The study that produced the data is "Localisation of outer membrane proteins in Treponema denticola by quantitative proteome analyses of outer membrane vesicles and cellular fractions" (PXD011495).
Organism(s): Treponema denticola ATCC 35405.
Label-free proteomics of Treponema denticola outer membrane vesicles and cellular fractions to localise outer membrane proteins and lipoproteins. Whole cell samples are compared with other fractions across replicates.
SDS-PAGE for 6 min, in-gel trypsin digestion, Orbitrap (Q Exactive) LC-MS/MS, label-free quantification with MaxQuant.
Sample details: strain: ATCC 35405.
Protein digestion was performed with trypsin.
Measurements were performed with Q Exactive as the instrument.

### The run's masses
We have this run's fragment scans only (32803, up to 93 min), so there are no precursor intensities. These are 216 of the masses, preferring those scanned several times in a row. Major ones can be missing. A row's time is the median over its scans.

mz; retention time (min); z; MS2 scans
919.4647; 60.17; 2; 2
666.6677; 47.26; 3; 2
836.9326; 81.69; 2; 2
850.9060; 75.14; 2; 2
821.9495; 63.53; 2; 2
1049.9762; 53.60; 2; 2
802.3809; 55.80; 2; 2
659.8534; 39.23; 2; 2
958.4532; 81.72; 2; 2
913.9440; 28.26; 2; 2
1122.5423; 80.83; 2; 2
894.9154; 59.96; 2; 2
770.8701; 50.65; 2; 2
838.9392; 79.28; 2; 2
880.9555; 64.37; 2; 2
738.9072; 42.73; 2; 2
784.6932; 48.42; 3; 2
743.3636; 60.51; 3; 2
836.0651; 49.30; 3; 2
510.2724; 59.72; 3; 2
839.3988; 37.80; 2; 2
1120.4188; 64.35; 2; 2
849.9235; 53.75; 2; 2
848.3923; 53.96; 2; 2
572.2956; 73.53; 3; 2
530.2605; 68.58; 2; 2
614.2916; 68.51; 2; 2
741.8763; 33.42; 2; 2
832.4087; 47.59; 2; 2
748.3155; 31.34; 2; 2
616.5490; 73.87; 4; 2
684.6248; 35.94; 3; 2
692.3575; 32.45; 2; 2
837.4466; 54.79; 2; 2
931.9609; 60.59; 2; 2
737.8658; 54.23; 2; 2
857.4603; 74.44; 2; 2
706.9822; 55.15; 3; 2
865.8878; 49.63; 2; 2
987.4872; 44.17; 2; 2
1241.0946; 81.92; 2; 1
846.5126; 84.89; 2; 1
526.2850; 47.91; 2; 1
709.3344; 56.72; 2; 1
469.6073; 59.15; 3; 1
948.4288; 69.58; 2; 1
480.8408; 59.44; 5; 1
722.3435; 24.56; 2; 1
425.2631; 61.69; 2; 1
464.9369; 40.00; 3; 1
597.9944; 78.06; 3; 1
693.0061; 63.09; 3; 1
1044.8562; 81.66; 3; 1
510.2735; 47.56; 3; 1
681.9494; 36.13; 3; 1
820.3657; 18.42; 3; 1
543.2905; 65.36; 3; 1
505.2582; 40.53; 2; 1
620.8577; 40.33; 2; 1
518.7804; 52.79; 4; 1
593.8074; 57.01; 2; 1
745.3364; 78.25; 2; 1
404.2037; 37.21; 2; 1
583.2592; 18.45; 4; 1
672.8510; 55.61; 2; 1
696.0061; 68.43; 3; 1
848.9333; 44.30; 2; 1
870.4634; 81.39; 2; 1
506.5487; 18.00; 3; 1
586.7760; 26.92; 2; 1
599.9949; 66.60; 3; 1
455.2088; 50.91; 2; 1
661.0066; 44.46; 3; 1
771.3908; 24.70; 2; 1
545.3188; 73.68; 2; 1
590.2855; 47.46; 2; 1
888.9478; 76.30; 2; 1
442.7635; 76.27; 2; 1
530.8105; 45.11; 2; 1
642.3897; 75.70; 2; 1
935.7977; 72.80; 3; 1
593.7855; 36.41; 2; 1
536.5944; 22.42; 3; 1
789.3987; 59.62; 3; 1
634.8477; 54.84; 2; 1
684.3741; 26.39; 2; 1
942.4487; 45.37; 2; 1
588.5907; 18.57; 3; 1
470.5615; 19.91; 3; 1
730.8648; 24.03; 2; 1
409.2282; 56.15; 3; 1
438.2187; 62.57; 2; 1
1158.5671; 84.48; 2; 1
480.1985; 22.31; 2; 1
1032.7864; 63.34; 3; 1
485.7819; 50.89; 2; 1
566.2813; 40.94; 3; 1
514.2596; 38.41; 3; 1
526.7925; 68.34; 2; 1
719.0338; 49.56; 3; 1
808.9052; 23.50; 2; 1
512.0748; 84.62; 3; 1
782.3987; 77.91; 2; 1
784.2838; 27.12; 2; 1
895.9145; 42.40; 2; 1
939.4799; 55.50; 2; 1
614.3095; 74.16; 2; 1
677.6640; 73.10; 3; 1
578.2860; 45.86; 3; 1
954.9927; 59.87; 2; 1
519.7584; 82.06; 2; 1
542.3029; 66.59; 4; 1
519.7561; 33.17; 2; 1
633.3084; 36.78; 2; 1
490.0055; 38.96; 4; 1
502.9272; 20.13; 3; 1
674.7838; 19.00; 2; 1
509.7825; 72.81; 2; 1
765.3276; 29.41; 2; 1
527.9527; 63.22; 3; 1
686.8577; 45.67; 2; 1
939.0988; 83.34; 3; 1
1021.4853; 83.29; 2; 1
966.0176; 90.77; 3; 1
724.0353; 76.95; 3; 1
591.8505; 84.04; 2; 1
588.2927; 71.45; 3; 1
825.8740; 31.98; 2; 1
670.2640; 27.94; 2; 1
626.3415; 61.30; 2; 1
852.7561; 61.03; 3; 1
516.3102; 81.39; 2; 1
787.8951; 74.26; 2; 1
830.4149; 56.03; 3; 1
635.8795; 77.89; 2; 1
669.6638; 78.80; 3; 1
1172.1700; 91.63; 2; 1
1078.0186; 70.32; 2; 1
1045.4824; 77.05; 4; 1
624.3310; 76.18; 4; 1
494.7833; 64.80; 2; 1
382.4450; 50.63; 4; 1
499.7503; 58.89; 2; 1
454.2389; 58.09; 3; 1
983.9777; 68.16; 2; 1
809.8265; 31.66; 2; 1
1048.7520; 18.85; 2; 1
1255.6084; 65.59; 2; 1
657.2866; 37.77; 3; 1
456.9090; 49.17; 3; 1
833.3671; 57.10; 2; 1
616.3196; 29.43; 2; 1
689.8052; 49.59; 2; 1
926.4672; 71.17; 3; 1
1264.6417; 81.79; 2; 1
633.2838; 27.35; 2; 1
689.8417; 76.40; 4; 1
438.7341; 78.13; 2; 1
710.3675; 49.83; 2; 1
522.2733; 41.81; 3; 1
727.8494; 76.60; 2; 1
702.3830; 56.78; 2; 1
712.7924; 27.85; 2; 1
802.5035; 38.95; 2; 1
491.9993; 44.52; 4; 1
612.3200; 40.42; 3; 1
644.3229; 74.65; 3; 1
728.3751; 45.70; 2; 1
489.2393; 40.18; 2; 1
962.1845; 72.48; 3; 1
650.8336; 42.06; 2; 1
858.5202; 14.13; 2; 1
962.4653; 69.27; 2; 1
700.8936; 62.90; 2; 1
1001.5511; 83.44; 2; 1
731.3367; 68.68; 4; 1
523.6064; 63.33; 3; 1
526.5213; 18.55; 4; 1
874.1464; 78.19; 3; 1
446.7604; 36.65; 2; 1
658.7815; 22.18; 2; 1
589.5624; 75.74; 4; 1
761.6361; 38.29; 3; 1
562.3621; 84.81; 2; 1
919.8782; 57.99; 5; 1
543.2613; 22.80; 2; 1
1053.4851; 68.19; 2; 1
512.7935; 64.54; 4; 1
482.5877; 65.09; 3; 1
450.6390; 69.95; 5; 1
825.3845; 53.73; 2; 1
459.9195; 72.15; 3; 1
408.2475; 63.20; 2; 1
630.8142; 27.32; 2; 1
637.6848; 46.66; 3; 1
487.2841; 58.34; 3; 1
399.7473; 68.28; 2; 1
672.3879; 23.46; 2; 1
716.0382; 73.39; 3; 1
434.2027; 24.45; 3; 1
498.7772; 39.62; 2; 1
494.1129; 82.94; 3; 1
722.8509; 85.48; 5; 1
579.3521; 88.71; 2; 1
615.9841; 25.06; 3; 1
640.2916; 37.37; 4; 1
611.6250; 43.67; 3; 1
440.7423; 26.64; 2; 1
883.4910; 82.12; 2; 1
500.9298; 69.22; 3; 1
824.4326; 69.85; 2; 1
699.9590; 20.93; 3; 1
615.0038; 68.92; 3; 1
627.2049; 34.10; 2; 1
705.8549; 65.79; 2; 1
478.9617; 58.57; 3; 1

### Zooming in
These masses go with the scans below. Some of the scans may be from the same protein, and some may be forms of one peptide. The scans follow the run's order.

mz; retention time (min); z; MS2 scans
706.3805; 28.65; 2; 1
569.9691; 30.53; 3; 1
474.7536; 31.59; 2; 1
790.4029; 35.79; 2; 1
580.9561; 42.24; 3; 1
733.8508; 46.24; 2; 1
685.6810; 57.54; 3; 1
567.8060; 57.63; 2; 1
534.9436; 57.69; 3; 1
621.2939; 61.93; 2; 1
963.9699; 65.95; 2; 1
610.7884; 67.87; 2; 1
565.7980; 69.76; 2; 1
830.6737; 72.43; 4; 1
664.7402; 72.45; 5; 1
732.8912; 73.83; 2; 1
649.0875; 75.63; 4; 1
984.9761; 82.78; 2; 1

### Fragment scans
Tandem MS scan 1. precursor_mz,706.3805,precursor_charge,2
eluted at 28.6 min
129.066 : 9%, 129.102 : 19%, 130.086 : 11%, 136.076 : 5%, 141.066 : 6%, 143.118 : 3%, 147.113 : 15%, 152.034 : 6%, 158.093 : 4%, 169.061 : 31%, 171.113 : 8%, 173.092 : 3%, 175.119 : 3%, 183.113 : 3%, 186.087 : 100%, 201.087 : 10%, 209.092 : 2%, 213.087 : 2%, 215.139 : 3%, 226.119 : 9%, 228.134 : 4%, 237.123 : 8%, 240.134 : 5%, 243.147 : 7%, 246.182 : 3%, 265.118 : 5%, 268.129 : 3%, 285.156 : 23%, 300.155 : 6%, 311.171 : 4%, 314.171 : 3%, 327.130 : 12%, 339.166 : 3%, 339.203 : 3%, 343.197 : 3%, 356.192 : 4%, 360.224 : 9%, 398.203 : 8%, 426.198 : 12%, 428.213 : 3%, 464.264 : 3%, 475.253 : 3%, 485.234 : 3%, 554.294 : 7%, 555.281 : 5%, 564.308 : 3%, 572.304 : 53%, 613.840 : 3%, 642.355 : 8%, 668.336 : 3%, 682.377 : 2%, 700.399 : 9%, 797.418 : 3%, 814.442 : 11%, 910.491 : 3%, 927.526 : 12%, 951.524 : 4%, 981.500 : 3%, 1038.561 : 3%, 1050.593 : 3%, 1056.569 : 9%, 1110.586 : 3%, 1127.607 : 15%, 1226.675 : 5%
Ion assignments: 147.11 [y1+], 246.18 [y2+], 360.22 [y3+], 475.25 [y4+], 572.30 [y5+], 700.40 [y6+], 814.44 [y7+], 927.53 [y8+], 464.26 [y8++], 1056.57 [y9+], 1127.61 [y10+], 564.31 [y10++], 1226.68 [y11+], 613.84 [y11++], 186.09 [b2+], 285.16 [b3+], 356.19 [b4+], 485.23 [b5+], 129.10 [y1-H2O+], 130.09 [y1-NH3+], 343.20 [y3-NH3+], 554.29 [y5-H2O+], 555.28 [y5-NH3+], 797.42 [y7-NH3+], 1038.56 [y9-H2O+], 1110.59 [y10-NH3+], 169.06 [b2-NH3+], 268.13 [b3-NH3+], 339.17 [b4-NH3+], 158.09 [a2+], 143.12 [VA-CO internal], 171.11 [VA internal], 173.09 [AE-CO internal], 201.09 [AE internal], 213.09 [PD internal], 228.13 [QV internal], 243.15 [NK internal], 300.16 [VAE internal], 314.17 [AEL internal], 327.13 [PDN internal], 426.20 [PDNV internal], 428.21 [QVAE internal]
Putative peptide: GQVAELNKPDNVK - 0.99

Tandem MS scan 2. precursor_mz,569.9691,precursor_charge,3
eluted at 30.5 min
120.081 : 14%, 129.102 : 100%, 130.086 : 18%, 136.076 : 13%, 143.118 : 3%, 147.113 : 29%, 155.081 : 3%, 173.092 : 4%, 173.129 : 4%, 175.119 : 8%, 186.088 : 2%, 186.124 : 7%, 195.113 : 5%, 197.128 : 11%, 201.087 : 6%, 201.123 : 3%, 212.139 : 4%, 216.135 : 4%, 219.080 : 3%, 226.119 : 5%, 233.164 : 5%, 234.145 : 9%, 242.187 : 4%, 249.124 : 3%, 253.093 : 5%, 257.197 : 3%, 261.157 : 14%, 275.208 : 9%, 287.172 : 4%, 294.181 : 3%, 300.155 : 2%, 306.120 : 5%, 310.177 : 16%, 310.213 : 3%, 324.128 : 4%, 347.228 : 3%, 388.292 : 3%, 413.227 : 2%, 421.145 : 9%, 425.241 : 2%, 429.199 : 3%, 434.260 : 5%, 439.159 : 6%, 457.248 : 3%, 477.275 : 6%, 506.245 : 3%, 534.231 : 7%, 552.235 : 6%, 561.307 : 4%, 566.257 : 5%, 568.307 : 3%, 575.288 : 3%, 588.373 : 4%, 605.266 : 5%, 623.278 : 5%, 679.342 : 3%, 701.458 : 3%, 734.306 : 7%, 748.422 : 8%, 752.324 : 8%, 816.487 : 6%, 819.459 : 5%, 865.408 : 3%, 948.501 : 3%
Ion assignments: 147.11 [y1+], 234.15 [y2+], 347.23 [y3+], 434.26 [y4+], 748.42 [y8+], 819.46 [y9+], 948.50 [y10+], 575.29 [b5+], 129.10 [y1-H2O+], 130.09 [y1-NH3+], 216.14 [y2-H2O+], 212.14 [b2-CH4SO+], 568.31 [b6-CH4SO+]
Putative peptide: KM(+15.99)AEVGKEAGGSLSLSK - 0.99

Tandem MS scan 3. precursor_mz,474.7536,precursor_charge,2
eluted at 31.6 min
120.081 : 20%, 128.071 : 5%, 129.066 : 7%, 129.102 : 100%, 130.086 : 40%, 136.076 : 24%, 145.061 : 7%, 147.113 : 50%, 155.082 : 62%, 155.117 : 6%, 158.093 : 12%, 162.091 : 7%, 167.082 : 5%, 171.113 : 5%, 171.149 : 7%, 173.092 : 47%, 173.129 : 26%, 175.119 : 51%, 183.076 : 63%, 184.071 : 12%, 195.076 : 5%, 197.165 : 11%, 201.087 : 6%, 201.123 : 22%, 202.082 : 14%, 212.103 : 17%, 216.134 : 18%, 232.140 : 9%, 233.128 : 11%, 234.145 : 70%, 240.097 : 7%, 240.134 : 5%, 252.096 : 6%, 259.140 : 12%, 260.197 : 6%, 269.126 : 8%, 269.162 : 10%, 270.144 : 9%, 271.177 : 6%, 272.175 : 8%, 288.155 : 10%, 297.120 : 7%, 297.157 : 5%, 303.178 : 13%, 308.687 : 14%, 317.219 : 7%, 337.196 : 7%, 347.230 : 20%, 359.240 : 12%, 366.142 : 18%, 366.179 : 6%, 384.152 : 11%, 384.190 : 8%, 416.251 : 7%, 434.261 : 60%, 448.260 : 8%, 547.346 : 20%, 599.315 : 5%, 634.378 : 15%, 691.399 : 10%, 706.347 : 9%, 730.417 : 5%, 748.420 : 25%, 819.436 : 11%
Relative to scan 2, this peptide measures about 759.39 Da lighter. The peaks in common include scan 2's y1+, y2+, y3+, y4+ and y8+.
Ion assignments: 147.11 [y1+], 234.15 [y2+], 347.23 [y3+], 434.26 [y4+], 547.35 [y5+], 634.38 [y6+], 691.40 [y7+], 748.42 [y8+], 201.09 [b2+], 129.10 [y1-H2O+], 130.09 [y1-NH3+], 216.13 [y2-H2O+], 416.25 [y4-H2O+], 308.69 [y6-H2O++], 337.20 [y7-H2O++], 730.42 [y8-H2O+], 183.08 [b2-H2O+], 240.10 [b3-H2O+], 297.12 [b4-H2O+], 384.15 [b5-H2O+], 173.09 [a2+], 129.07 [AG internal], 145.06 [GS internal], 173.13 [SL-CO internal], 184.07 [GGS-H2O internal], 201.12 [SL internal], 202.08 [GGS internal], 270.14 [SLS-H2O internal], 288.16 [SLS internal]
Putative peptide: EAGGSLSLSK - 0.99

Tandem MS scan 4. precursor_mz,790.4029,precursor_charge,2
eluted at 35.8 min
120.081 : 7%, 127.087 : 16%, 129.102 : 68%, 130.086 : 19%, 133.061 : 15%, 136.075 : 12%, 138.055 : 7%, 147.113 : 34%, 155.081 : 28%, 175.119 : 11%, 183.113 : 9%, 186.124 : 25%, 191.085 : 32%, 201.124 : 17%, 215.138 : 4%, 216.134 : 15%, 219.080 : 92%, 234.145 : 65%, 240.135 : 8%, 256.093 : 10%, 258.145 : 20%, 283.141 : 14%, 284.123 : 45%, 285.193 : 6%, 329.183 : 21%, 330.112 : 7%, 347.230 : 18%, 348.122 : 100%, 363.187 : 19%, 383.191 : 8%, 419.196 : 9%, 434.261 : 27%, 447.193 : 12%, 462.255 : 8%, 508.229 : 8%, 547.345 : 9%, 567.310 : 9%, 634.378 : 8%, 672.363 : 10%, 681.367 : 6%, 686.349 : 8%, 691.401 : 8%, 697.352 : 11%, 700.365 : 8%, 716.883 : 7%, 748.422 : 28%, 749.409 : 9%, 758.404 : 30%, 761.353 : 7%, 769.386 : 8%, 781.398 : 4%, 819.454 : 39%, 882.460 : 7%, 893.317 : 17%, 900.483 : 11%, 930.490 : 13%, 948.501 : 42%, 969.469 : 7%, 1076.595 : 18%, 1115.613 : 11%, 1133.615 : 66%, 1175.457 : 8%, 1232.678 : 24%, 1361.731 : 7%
Relative to scan 2, the neutral mass is about 128.09 Da lighter. Recurring here: that scan's y1+, y2+, y3+, y4+, y8+, y9+ and y10+. Moved by the same mass: that scan's b5+ to 447.19 (b4+ here).
Ion assignments: 147.11 [y1+], 234.15 [y2+], 347.23 [y3+], 434.26 [y4+], 547.35 [y5+], 634.38 [y6+], 691.40 [y7+], 748.42 [y8+], 819.45 [y9+], 948.50 [y10+], 1076.60 [y11+], 1133.62 [y12+], 567.31 [y12++], 1232.68 [y13+], 1361.73 [y14+], 681.37 [y14++], 716.88 [y15++], 219.08 [b2+], 348.12 [b3+], 447.19 [b4+], 761.35 [b7+], 129.10 [y1-H2O+], 130.09 [y1-NH3+], 216.13 [y2-H2O+], 930.49 [y10-H2O+], 1115.61 [y12-H2O+], 672.36 [y14-H2O++], 155.08 [b2-CH4SO+], 284.12 [b3-CH4SO+], 330.11 [b3-H2O+], 383.19 [b4-CH4SO+], 697.35 [b7-CH4SO+], 969.47 [b11-CH4SO+], 508.23 [b11-H2O++], 191.09 [a2+], 419.20 [a4+], 758.40 [prec-CH4SO++], 781.40 [prec-H2O++], 183.11 [SL-H2O internal], 186.12 [GK internal], 201.12 [SL internal], 240.14 [KE-H2O internal], 258.15 [KE internal], 285.19 [VGK internal], 329.18 [KEA internal]
Putative peptide: M(+15.99)AEVGKEAGGSLSLSK - 0.99

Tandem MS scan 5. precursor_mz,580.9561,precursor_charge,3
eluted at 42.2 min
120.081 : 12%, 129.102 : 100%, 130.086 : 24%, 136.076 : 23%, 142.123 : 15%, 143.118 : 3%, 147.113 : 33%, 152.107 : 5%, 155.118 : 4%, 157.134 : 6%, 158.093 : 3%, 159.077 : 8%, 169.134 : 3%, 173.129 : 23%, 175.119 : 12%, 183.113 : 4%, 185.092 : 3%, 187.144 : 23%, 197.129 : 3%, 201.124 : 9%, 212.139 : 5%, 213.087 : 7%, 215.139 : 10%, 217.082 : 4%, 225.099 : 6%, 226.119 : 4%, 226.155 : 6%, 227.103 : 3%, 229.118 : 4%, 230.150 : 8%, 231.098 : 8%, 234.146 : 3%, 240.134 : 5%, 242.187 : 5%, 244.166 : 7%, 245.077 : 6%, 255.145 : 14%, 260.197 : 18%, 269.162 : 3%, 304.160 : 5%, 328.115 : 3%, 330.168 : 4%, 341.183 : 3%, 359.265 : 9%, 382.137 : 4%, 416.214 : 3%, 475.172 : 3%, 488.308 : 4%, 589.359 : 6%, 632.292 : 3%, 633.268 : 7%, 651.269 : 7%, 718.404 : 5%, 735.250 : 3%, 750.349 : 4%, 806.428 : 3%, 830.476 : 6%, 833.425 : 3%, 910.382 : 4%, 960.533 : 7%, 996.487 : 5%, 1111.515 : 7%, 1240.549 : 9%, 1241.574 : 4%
Ion assignments: 147.11 [y1+], 260.20 [y2+], 359.27 [y3+], 488.31 [y4+], 589.36 [y5+], 718.40 [y6+], 833.43 [y7+], 996.49 [y8+], 1111.52 [y9+], 1240.55 [y10+], 215.14 [b2+], 129.10 [y1-H2O+], 130.09 [y1-NH3+], 242.19 [y2-H2O+], 197.13 [b2-H2O+], 187.14 [a2+], 244.17 [a3+], 330.17 [TEV internal], 416.21 [GTKE internal], 136.08 [Imm-Y]
Putative peptide: ITGTKEDYDETEVLK - 0.99

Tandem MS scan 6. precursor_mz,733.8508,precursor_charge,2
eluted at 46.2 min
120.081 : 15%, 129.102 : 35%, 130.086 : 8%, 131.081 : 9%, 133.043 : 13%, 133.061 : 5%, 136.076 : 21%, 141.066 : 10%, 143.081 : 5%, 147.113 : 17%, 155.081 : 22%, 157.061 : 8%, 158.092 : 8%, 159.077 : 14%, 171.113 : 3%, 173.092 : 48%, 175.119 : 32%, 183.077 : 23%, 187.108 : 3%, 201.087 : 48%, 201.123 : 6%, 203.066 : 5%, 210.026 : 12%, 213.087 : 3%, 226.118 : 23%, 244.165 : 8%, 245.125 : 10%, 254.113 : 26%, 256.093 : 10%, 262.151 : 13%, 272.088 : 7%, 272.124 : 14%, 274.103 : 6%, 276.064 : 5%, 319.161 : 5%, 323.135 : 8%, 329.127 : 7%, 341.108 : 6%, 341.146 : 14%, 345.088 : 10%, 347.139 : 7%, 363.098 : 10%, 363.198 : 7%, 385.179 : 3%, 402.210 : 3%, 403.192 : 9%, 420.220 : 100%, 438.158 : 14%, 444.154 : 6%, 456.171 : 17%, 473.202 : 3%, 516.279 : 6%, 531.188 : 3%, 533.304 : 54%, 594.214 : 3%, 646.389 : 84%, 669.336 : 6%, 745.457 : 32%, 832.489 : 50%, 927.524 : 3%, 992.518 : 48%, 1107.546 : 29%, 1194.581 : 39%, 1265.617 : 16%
Ion assignments: 175.12 [y1+], 262.15 [y2+], 363.20 [y3+], 420.22 [y4+], 533.30 [y5+], 646.39 [y6+], 745.46 [y7+], 832.49 [y8+], 992.52 [y9+], 1107.55 [y10+], 1194.58 [y11+], 1265.62 [y12+], 201.09 [b2+], 272.12 [b3+], 158.09 [y1-NH3+], 245.13 [y2-NH3+], 402.21 [y4-H2O+], 403.19 [y4-NH3+], 516.28 [y5-NH3+], 183.08 [b2-H2O+], 254.11 [b3-H2O+], 341.15 [b4-H2O+], 456.17 [b5-H2O+], 173.09 [a2+], 131.08 [AS-CO internal], 141.07 [AS-H2O internal], 143.08 [AA internal], 159.08 [AS internal], 171.11 [IG internal], 187.11 [SV internal], 203.07 [SD internal], 256.09 [ASD-H2O internal], 274.10 [ASD internal], 276.06 [DC(+57.02) internal], 329.13 [C(+57.02)SV-H2O internal], 345.09 [SDC(+57.02)-H2O internal], 347.14 [C(+57.02)SV internal], 363.10 [SDC(+57.02) internal], 133.04 [Imm-C(cam)]
Putative peptide: EAASDC(+57.02)SVLIGTSR with an M+1 precursor - 0.99

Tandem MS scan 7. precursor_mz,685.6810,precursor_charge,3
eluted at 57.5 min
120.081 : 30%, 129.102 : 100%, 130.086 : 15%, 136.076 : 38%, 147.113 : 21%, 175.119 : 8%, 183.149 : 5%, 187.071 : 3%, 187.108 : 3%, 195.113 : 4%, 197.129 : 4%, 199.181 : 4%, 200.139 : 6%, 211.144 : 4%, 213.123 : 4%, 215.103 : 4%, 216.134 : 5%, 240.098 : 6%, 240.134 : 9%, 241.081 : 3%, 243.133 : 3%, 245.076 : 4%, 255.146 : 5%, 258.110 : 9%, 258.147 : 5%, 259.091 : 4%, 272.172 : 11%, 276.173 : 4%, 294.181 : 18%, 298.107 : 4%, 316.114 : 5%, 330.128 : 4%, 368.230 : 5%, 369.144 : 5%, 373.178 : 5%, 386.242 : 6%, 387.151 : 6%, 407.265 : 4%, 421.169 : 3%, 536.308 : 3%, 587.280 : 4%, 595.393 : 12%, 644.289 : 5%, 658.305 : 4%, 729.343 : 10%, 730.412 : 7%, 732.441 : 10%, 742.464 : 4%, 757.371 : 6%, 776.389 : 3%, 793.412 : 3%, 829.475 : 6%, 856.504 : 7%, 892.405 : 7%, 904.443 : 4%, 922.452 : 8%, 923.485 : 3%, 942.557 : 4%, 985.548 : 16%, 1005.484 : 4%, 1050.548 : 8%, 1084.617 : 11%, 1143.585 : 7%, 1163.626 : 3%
Ion assignments: 147.11 [y1+], 294.18 [y2+], 407.27 [y3+], 536.31 [y4+], 793.41 [y6+], 922.45 [y7+], 1050.55 [y8+], 1163.63 [y9+], 258.15 [b2+], 658.31 [b6+], 729.34 [b7+], 892.41 [b8+], 1005.48 [b9+], 129.10 [y1-H2O+], 130.09 [y1-NH3+], 276.17 [y2-H2O+], 776.39 [y6-NH3+], 904.44 [y7-H2O+], 240.13 [b2-H2O+], 258.11 [DAA internal], 330.13 [DVD internal], 387.15 [EQE internal], 421.17 [DAAY internal], 120.08 [Imm-F], 136.08 [Imm-Y]
Putative peptide: KEDVDAAYIKEQEEIFK - 0.99

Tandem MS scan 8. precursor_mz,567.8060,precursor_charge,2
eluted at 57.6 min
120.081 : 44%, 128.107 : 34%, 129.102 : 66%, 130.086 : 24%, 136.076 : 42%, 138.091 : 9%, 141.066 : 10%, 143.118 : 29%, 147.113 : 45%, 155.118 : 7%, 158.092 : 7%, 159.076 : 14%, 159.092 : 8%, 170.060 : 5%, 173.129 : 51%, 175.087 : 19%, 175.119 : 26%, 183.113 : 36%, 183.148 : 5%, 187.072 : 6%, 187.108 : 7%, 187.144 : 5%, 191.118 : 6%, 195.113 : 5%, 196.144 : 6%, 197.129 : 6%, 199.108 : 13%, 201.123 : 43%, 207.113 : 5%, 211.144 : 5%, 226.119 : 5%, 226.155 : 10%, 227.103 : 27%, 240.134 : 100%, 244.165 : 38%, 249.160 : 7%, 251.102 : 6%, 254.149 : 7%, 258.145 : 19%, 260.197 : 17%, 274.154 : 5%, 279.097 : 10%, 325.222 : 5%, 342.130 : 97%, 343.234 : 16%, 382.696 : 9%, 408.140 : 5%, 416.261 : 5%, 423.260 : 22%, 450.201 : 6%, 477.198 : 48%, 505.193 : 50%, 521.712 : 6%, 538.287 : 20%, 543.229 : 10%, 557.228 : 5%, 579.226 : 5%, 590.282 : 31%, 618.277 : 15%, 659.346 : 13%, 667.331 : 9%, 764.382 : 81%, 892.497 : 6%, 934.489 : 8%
Ion assignments: 147.11 [y1+], 260.20 [y2+], 423.26 [y3+], 538.29 [y4+], 667.33 [y5+], 764.38 [y6+], 382.70 [y6++], 934.49 [y8+], 201.12 [b2+], 258.15 [b3+], 129.10 [y1-H2O+], 130.09 [y1-NH3+], 183.11 [b2-H2O+], 240.13 [b3-H2O+], 173.13 [a2+], 141.07 [TG-H2O internal], 159.08 [TG internal], 183.15 [IP-CO internal], 199.11 [PE-CO internal], 211.14 [IP internal], 227.10 [PE internal], 251.10 [DY-CO internal], 279.10 [DY internal], 342.13 [PED internal], 408.14 [EDY internal], 505.19 [PEDY internal], 618.28 [PEDYL internal], 136.08 [Imm-Y]
Putative peptide: VTGIPEDYLK - 0.99

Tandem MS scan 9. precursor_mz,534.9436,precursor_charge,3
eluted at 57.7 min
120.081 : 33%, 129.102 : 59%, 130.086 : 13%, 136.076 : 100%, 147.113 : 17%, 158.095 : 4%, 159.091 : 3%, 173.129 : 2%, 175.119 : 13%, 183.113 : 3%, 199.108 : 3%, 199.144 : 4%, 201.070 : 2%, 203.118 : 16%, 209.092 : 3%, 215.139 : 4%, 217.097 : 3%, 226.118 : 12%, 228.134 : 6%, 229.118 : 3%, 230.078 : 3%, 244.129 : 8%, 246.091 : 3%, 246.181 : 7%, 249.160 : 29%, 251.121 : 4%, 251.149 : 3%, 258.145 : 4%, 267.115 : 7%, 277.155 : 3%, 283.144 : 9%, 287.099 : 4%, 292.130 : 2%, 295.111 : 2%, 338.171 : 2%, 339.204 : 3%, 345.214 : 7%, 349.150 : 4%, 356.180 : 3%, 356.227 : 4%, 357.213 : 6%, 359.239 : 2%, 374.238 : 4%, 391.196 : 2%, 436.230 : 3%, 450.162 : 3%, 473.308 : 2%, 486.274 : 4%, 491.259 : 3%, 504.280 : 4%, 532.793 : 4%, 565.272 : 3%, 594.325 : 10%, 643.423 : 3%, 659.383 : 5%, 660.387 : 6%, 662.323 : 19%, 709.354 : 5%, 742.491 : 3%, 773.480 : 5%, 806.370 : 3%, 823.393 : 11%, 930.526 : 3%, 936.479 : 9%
Ion assignments: 147.11 [y1+], 246.18 [y2+], 374.24 [y3+], 594.33 [y5+], 709.35 [y6+], 823.39 [y7+], 936.48 [y8+], 532.79 [y9++], 277.16 [b2+], 129.10 [y1-H2O+], 130.09 [y1-NH3+], 356.23 [y3-H2O+], 357.21 [y3-NH3+], 806.37 [y7-NH3+], 249.16 [a2+], 228.13 [LN internal], 230.08 [ND internal], 244.13 [DK internal], 287.10 [NDG internal], 292.13 [YQ internal], 349.15 [GYQ internal], 391.20 [FDK internal], 450.16 [NDGY internal], 504.28 [FDKL internal], 120.08 [Imm-F], 136.08 [Imm-Y]
Putative peptide: LYFDKLNDGYQVK - 0.99

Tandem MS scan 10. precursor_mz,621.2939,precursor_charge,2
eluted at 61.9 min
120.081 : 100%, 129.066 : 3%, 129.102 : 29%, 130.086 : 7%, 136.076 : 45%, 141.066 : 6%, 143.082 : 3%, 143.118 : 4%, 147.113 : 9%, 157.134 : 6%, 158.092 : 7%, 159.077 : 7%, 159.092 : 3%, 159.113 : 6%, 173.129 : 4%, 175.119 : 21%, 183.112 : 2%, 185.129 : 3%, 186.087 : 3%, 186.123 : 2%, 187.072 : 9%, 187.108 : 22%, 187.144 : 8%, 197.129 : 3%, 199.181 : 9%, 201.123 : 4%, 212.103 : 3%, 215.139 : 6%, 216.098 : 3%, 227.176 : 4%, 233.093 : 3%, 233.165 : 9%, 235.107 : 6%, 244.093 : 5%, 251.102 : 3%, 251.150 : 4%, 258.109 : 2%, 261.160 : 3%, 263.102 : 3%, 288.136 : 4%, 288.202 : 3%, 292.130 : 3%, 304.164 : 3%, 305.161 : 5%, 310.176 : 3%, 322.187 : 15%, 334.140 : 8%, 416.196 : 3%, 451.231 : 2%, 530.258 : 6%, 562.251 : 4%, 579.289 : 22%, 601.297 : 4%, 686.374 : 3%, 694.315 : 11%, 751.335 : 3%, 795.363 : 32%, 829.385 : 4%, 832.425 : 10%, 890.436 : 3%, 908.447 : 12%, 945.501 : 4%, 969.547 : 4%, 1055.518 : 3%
Ion assignments: 175.12 [y1+], 322.19 [y2+], 451.23 [y3+], 579.29 [y4+], 694.32 [y5+], 795.36 [y6+], 908.45 [y7+], 1055.52 [y8+], 187.07 [b2+], 334.14 [b3+], 158.09 [y1-NH3+], 305.16 [y2-NH3+], 890.44 [y7-H2O+], 530.26 [b5-H2O+], 159.08 [a2+], 187.14 [LT-CO internal], 197.13 [LT-H2O internal], 215.14 [LT internal], 216.10 [DQ-CO internal], 233.17 [FL-CO internal], 235.11 [DF-CO internal], 244.09 [DQ internal], 258.11 [QE internal], 261.16 [FL internal], 263.10 [DF internal], 120.08 [Imm-F]
Putative peptide: ADFLTDQEFR - 0.99

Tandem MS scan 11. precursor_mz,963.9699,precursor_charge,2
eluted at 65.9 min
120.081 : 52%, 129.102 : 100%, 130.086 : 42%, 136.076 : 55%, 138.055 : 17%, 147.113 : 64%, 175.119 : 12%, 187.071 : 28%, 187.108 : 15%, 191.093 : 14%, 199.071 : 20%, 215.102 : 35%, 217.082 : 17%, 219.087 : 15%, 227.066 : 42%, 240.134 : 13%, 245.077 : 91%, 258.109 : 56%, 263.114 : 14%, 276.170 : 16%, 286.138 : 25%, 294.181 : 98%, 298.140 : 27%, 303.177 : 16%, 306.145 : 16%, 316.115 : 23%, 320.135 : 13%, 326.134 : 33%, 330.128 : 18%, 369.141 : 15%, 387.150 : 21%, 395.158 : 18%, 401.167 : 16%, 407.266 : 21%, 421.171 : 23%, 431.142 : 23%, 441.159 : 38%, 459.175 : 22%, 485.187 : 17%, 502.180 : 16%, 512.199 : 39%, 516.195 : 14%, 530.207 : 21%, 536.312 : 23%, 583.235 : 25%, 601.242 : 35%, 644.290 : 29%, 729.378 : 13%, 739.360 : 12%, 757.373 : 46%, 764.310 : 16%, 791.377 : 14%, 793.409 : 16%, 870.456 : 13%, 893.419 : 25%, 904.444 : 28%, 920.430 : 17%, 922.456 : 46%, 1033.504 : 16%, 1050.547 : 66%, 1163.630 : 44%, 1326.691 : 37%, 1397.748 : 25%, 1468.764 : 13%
Against scan 7, this peptide measures about 128.10 Da lighter. The peaks in common include that scan's y1+, y2+, y3+, y4+, y6+, y7+, y8+ and y9+. Moved by the same mass: that scan's b6+ to 530.21 (b5+ here), b7+ to 601.24 (b6+ here), b8+ to 764.31 (b7+ here).
Ion assignments: 147.11 [y1+], 294.18 [y2+], 407.27 [y3+], 536.31 [y4+], 793.41 [y6+], 922.46 [y7+], 1050.55 [y8+], 1163.63 [y9+], 1326.69 [y10+], 1397.75 [y11+], 1468.76 [y12+], 245.08 [b2+], 459.18 [b4+], 530.21 [b5+], 601.24 [b6+], 764.31 [b7+], 129.10 [y1-H2O+], 130.09 [y1-NH3+], 276.17 [y2-H2O+], 904.44 [y7-H2O+], 227.07 [b2-H2O+], 326.13 [b3-H2O+], 441.16 [b4-H2O+], 512.20 [b5-H2O+], 583.24 [b6-H2O+], 217.08 [a2+], 187.07 [DA internal], 187.11 [DV-CO internal], 215.10 [DV internal], 258.11 [EQ internal], 286.14 [VDA internal], 306.15 [AAY internal], 330.13 [DVD internal], 369.14 [EQE-H2O internal], 387.15 [EQE internal], 401.17 [DVDA internal], 421.17 [DAAY internal], 516.20 [EQEE internal], 120.08 [Imm-F], 136.08 [Imm-Y]
Putative peptide: EDVDAAYIKEQEEIFK - 0.99

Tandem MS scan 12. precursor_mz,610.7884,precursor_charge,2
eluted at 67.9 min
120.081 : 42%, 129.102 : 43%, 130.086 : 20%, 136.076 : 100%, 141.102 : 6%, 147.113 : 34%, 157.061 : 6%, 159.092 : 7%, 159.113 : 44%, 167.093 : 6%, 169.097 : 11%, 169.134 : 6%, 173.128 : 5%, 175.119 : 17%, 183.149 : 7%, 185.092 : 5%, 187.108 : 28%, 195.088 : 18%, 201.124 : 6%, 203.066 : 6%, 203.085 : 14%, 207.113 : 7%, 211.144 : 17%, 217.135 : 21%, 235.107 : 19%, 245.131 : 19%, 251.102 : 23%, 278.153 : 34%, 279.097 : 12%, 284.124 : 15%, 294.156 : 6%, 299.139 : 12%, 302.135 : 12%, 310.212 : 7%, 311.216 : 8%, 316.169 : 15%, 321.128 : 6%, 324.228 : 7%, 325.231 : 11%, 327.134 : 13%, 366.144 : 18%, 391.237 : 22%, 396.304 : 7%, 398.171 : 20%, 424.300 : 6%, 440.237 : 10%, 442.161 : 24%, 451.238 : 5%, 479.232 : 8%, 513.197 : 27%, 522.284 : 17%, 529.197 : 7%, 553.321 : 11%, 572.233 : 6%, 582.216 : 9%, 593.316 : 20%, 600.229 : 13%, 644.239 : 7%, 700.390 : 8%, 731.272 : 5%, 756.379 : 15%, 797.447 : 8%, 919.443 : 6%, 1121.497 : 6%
Ion assignments: 147.11 [y1+], 278.15 [y2+], 391.24 [y3+], 522.28 [y4+], 593.32 [y5+], 756.38 [y6+], 919.44 [y7+], 1121.50 [y9+], 187.11 [b2+], 302.14 [b3+], 129.10 [y1-H2O+], 130.09 [y1-NH3+], 169.10 [b2-H2O+], 284.12 [b3-H2O+], 159.11 [a2+], 316.17 [AML internal], 398.17 [YYA internal], 442.16 [DYY internal], 479.23 [YAML internal], 513.20 [DYYA internal], 529.20 [SDYY internal], 136.08 [Imm-Y]
Putative peptide: VSDYYAMLMK - 0.99

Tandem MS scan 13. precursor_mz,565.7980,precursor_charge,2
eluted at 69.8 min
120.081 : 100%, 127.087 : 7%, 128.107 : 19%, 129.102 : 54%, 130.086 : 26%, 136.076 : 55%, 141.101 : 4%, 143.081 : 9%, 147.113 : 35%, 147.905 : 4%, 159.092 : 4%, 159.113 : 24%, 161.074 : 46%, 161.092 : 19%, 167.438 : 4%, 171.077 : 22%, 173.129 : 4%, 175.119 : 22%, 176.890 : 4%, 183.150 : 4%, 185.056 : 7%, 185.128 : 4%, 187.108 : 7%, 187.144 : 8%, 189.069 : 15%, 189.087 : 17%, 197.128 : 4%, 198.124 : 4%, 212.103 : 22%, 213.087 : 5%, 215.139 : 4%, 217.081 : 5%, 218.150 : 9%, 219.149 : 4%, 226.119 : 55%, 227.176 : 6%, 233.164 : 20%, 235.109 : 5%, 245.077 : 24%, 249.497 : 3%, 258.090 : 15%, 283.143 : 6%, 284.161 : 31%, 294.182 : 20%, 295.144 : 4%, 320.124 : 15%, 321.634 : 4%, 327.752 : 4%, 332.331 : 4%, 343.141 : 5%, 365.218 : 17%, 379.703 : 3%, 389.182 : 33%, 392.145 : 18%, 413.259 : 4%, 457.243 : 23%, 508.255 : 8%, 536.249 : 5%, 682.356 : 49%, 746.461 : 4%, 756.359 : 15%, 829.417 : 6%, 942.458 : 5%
Ion assignments: 147.11 [y1+], 294.18 [y2+], 457.24 [y3+], 682.36 [y5+], 829.42 [y6+], 189.09 [b2+], 129.10 [y1-H2O+], 130.09 [y1-NH3+], 171.08 [b2-H2O+], 284.16 [b3-H2O+], 161.09 [a2+], 187.14 [TL-CO internal], 197.13 [TL-H2O internal], 198.12 [PQ-CO internal], 215.14 [TL internal], 226.12 [PQ internal], 389.18 [PQY internal], 536.25 [FPQY internal], 120.08 [Imm-F], 136.08 [Imm-Y]
Putative peptide: STLFPQYFK - 0.99

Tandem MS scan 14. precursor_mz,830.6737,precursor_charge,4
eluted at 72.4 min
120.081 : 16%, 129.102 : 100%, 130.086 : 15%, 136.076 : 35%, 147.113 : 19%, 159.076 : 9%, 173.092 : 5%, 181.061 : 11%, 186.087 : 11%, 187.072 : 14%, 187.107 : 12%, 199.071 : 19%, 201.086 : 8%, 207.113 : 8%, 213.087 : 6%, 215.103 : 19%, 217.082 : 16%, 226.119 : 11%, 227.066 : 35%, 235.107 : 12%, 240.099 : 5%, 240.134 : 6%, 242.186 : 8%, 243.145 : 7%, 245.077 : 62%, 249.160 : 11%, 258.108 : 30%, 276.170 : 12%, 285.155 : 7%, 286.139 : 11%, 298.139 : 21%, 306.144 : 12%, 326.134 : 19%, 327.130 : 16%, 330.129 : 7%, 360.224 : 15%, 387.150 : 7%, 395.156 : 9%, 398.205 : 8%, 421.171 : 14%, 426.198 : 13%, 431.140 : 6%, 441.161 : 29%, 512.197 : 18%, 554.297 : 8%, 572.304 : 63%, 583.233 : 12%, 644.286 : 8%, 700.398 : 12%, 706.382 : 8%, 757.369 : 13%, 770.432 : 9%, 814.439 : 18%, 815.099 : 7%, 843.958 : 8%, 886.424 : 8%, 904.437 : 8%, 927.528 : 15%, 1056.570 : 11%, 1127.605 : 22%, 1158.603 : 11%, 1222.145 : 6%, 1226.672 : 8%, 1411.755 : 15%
Against scan 1, this peptide measures about 1907.92 Da heavier. Recurring here: scan 1's y3+, y5+, y6+, y7+, y8+, y9+, y10+ and y11+.
Ion assignments: 147.11 [y1+], 360.22 [y3+], 572.30 [y5+], 700.40 [y6+], 814.44 [y7+], 927.53 [y8+], 1056.57 [y9+], 1127.61 [y10+], 1226.67 [y11+], 1411.76 [y13+], 706.38 [y13++], 770.43 [y14++], 843.96 [y15++], 1222.15 [y21++], 815.10 [y21+++], 245.08 [b2+], 129.10 [y1-H2O+], 130.09 [y1-NH3+], 554.30 [y5-H2O+], 227.07 [b2-H2O+], 326.13 [b3-H2O+], 441.16 [b4-H2O+], 512.20 [b5-H2O+], 583.23 [b6-H2O+], 217.08 [a2+], 159.08 [DA-CO internal], 173.09 [AE-CO internal], 186.09 [GQ internal], 187.07 [DA internal], 187.11 [DV-CO internal], 201.09 [AE internal], 207.11 [AY-CO internal], 213.09 [PD internal], 215.10 [DV internal], 235.11 [AY internal], 240.10 [EQ-H2O internal], 242.19 [IK internal], 243.15 [NK internal], 258.11 [EQ internal], 276.17 [FK internal], 285.16 [GQV internal], 286.14 [VDA internal], 306.14 [AAY internal], 327.13 [PDN internal], 330.13 [DVD internal], 387.15 [EQE internal], 421.17 [DAAY internal], 426.20 [PDNV internal], 120.08 [Imm-F], 136.08 [Imm-Y]
Putative peptide: EDVDAAYIKEQEEIFKGQVAELNKPDNVK - 0.99

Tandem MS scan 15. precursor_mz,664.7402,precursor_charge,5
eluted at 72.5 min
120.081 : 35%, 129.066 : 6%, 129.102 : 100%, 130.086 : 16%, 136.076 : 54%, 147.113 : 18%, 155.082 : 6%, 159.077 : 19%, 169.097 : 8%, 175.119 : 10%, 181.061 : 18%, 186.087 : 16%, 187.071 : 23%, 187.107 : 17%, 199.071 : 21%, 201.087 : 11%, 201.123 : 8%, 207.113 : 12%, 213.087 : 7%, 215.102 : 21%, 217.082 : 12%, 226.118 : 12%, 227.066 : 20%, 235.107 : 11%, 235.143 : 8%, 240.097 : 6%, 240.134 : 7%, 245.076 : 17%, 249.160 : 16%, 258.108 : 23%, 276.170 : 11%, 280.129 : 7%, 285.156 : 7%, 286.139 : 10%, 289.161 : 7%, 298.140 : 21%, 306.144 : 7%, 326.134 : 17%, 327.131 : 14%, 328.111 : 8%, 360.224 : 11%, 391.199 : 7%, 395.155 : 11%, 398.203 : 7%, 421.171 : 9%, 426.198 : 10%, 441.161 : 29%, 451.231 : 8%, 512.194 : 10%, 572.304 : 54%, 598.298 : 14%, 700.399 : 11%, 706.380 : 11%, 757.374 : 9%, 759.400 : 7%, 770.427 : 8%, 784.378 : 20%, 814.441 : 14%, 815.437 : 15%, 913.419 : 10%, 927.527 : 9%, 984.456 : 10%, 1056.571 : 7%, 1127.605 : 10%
The same neutral mass as scan 14, at another charge and at about the same time. Shared peaks include that scan's y5+, y6+, y7+, y8+, y9+, y10+, y13++ and y14++.
Ion assignments: 147.11 [y1+], 360.22 [y3+], 572.30 [y5+], 700.40 [y6+], 814.44 [y7+], 927.53 [y8+], 1056.57 [y9+], 1127.61 [y10+], 706.38 [y13++], 770.43 [y14++], 245.08 [b2+], 129.10 [y1-H2O+], 130.09 [y1-NH3+], 227.07 [b2-H2O+], 326.13 [b3-H2O+], 441.16 [b4-H2O+], 512.19 [b5-H2O+], 217.08 [a2+], 258.11 [DAA internal], 285.16 [GQV internal], 286.14 [VDA internal], 306.14 [AAY internal], 327.13 [PDN internal], 421.17 [DAAY internal], 426.20 [PDNV internal], 120.08 [Imm-F], 136.08 [Imm-Y]
Putative peptide: EDVDAAYIKEQEEIFKGQVAELNKPDNVK - 0.90

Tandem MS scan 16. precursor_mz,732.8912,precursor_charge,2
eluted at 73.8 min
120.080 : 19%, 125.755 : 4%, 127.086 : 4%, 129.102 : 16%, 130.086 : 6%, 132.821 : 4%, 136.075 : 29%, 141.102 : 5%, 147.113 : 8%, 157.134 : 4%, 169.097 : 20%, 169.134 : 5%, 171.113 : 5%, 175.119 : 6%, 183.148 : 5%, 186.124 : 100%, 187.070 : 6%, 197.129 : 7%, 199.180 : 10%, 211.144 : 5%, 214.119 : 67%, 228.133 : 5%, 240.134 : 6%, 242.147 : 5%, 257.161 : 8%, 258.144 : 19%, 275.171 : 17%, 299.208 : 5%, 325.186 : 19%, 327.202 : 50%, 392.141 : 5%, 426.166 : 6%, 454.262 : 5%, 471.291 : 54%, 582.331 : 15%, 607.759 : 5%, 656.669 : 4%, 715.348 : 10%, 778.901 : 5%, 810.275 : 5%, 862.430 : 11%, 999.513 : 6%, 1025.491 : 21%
Ion assignments: 147.11 [y1+], 275.17 [y2+], 471.29 [y4+], 862.43 [y7+], 1025.49 [y8+], 214.12 [b2+], 327.20 [b3+], 129.10 [y1-H2O+], 130.09 [y1-NH3+], 257.16 [y2-H2O+], 258.14 [y2-NH3+], 454.26 [y4-NH3+], 186.12 [a2+], 299.21 [a3+], 169.13 [PV-CO internal], 197.13 [PV internal], 228.13 [VQ internal], 325.19 [PVQ internal], 426.17 [YFD internal], 120.08 [Imm-F], 136.08 [Imm-Y]
Putative peptide: NVLIYFDEPVQK - 0.99

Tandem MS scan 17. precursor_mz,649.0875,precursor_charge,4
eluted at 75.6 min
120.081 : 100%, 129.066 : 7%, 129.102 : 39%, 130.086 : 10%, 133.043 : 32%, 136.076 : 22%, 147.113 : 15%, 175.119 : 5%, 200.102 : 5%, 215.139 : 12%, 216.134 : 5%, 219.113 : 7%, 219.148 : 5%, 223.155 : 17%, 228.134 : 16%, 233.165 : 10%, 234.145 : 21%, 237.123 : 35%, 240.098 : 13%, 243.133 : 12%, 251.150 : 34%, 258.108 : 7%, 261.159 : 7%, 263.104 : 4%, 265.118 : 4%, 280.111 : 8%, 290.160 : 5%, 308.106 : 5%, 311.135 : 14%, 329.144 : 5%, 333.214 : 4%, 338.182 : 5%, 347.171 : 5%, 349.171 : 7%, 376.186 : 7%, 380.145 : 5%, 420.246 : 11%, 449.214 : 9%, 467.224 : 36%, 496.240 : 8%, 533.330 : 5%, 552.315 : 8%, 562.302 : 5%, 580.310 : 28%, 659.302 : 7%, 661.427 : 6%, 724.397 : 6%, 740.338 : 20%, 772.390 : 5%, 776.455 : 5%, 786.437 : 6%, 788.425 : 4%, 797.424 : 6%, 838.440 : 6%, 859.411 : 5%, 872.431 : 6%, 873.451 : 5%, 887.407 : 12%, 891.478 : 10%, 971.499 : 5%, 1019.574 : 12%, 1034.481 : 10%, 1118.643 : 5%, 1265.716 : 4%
Ion assignments: 147.11 [y1+], 234.15 [y2+], 333.21 [y3+], 420.25 [y4+], 533.33 [y5+], 661.43 [y6+], 776.46 [y7+], 891.48 [y8+], 1019.57 [y9+], 1118.64 [y10+], 1265.72 [y11+], 797.42 [y14++], 251.15 [b2+], 338.18 [b3+], 467.22 [b4+], 580.31 [b5+], 740.34 [b6+], 887.41 [b7+], 129.10 [y1-H2O+], 130.09 [y1-NH3+], 216.13 [y2-H2O+], 724.40 [y13-NH3++], 788.43 [y14-H2O++], 449.21 [b4-H2O+], 562.30 [b5-H2O+], 223.16 [a2+], 552.32 [a5+], 859.41 [a7+], 200.10 [QA internal], 215.14 [EI-CO internal], 219.11 [AF internal], 233.17 [FL-CO internal], 240.10 [EQ-H2O internal], 243.13 [EI internal], 258.11 [EQ internal], 261.16 [FL internal], 280.11 [C(+57.02)F-CO internal], 308.11 [C(+57.02)F internal], 311.14 [EQA-H2O internal], 329.14 [EQA internal], 347.17 [QAF internal], 120.08 [Imm-F], 133.04 [Imm-C(cam)]
Putative peptide: HLSEIC(+57.02)FLEQAFVKDDKLSVSK - 0.99

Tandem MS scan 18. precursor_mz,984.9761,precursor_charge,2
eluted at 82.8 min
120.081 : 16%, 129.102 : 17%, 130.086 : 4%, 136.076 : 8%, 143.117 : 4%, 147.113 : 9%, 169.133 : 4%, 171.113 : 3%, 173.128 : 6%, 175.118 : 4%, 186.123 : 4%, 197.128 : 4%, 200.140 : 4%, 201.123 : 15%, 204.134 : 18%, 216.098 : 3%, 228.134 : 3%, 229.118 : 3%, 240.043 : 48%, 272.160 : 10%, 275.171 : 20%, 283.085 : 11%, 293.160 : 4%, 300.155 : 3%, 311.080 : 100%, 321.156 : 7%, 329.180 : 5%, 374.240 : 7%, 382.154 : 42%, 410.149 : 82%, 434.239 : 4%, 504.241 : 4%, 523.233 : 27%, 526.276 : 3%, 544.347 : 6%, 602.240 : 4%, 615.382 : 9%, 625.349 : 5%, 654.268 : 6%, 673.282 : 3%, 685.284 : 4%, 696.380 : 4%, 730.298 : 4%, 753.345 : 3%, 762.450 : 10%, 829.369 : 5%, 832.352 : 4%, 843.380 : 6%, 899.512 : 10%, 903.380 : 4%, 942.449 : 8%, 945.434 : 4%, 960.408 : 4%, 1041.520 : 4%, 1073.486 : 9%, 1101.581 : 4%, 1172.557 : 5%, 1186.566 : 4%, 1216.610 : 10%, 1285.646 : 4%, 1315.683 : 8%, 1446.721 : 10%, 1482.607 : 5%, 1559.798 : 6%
Ion assignments: no ion series assigned
Putative peptide: no reliable match

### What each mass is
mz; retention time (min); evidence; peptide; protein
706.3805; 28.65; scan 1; GQVAELNKPDNVK; tsf
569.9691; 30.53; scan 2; KM(+15.99)AEVGKEAGGSLSLSK; tsf
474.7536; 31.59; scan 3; EAGGSLSLSK; tsf
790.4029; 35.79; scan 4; M(+15.99)AEVGKEAGGSLSLSK; tsf
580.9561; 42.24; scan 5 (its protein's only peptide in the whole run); ITGTKEDYDETEVLK; RNA methyltransferase, TrmH family (Q73KY3) (rests on one peptide)
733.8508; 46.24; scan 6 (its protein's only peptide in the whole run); EAASDC(+57.02)SVLIGTSR with an M+1 precursor; RNA methyltransferase, TrmH family (Q73KY3) (rests on one peptide)
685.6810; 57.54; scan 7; KEDVDAAYIKEQEEIFK; tsf
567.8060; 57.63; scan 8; VTGIPEDYLK; cheR
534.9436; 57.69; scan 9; LYFDKLNDGYQVK; cheR
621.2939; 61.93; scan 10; ADFLTDQEFR; cheR
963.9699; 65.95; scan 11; EDVDAAYIKEQEEIFK; tsf
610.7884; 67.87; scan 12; VSDYYAMLMK; cheR
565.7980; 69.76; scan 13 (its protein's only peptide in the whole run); STLFPQYFK; Uncharacterized protein (Q73QB0) (rests on one peptide)
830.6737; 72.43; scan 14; EDVDAAYIKEQEEIFKGQVAELNKPDNVK; tsf
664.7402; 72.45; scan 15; EDVDAAYIKEQEEIFKGQVAELNKPDNVK; tsf
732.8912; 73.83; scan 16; NVLIYFDEPVQK; cheR
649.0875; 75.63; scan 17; HLSEIC(+57.02)FLEQAFVKDDKLSVSK; tsf
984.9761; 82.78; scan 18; unlabelled; -

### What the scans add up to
- Scans 1, 2, 3, 4, 7, 11, 14, 15 and 17: 8 peptides of Elongation factor Ts (tsf, P61339). These scans cover residues 192-221 and 232-270 of its 280 residues.
- Scans 5 and 6: 2 peptides of RNA methyltransferase, TrmH family (TDE_2084, Q73KY3). These scans cover residues 35-49 and 73-86 of its 251 residues.
- Scans 8, 9, 10, 12 and 16: 5 peptides of protein-glutamate O-methyltransferase (cheR, Q73PZ7). These scans cover residues 2-11, 49-58, 162-184 and 214-225 of its 271 residues.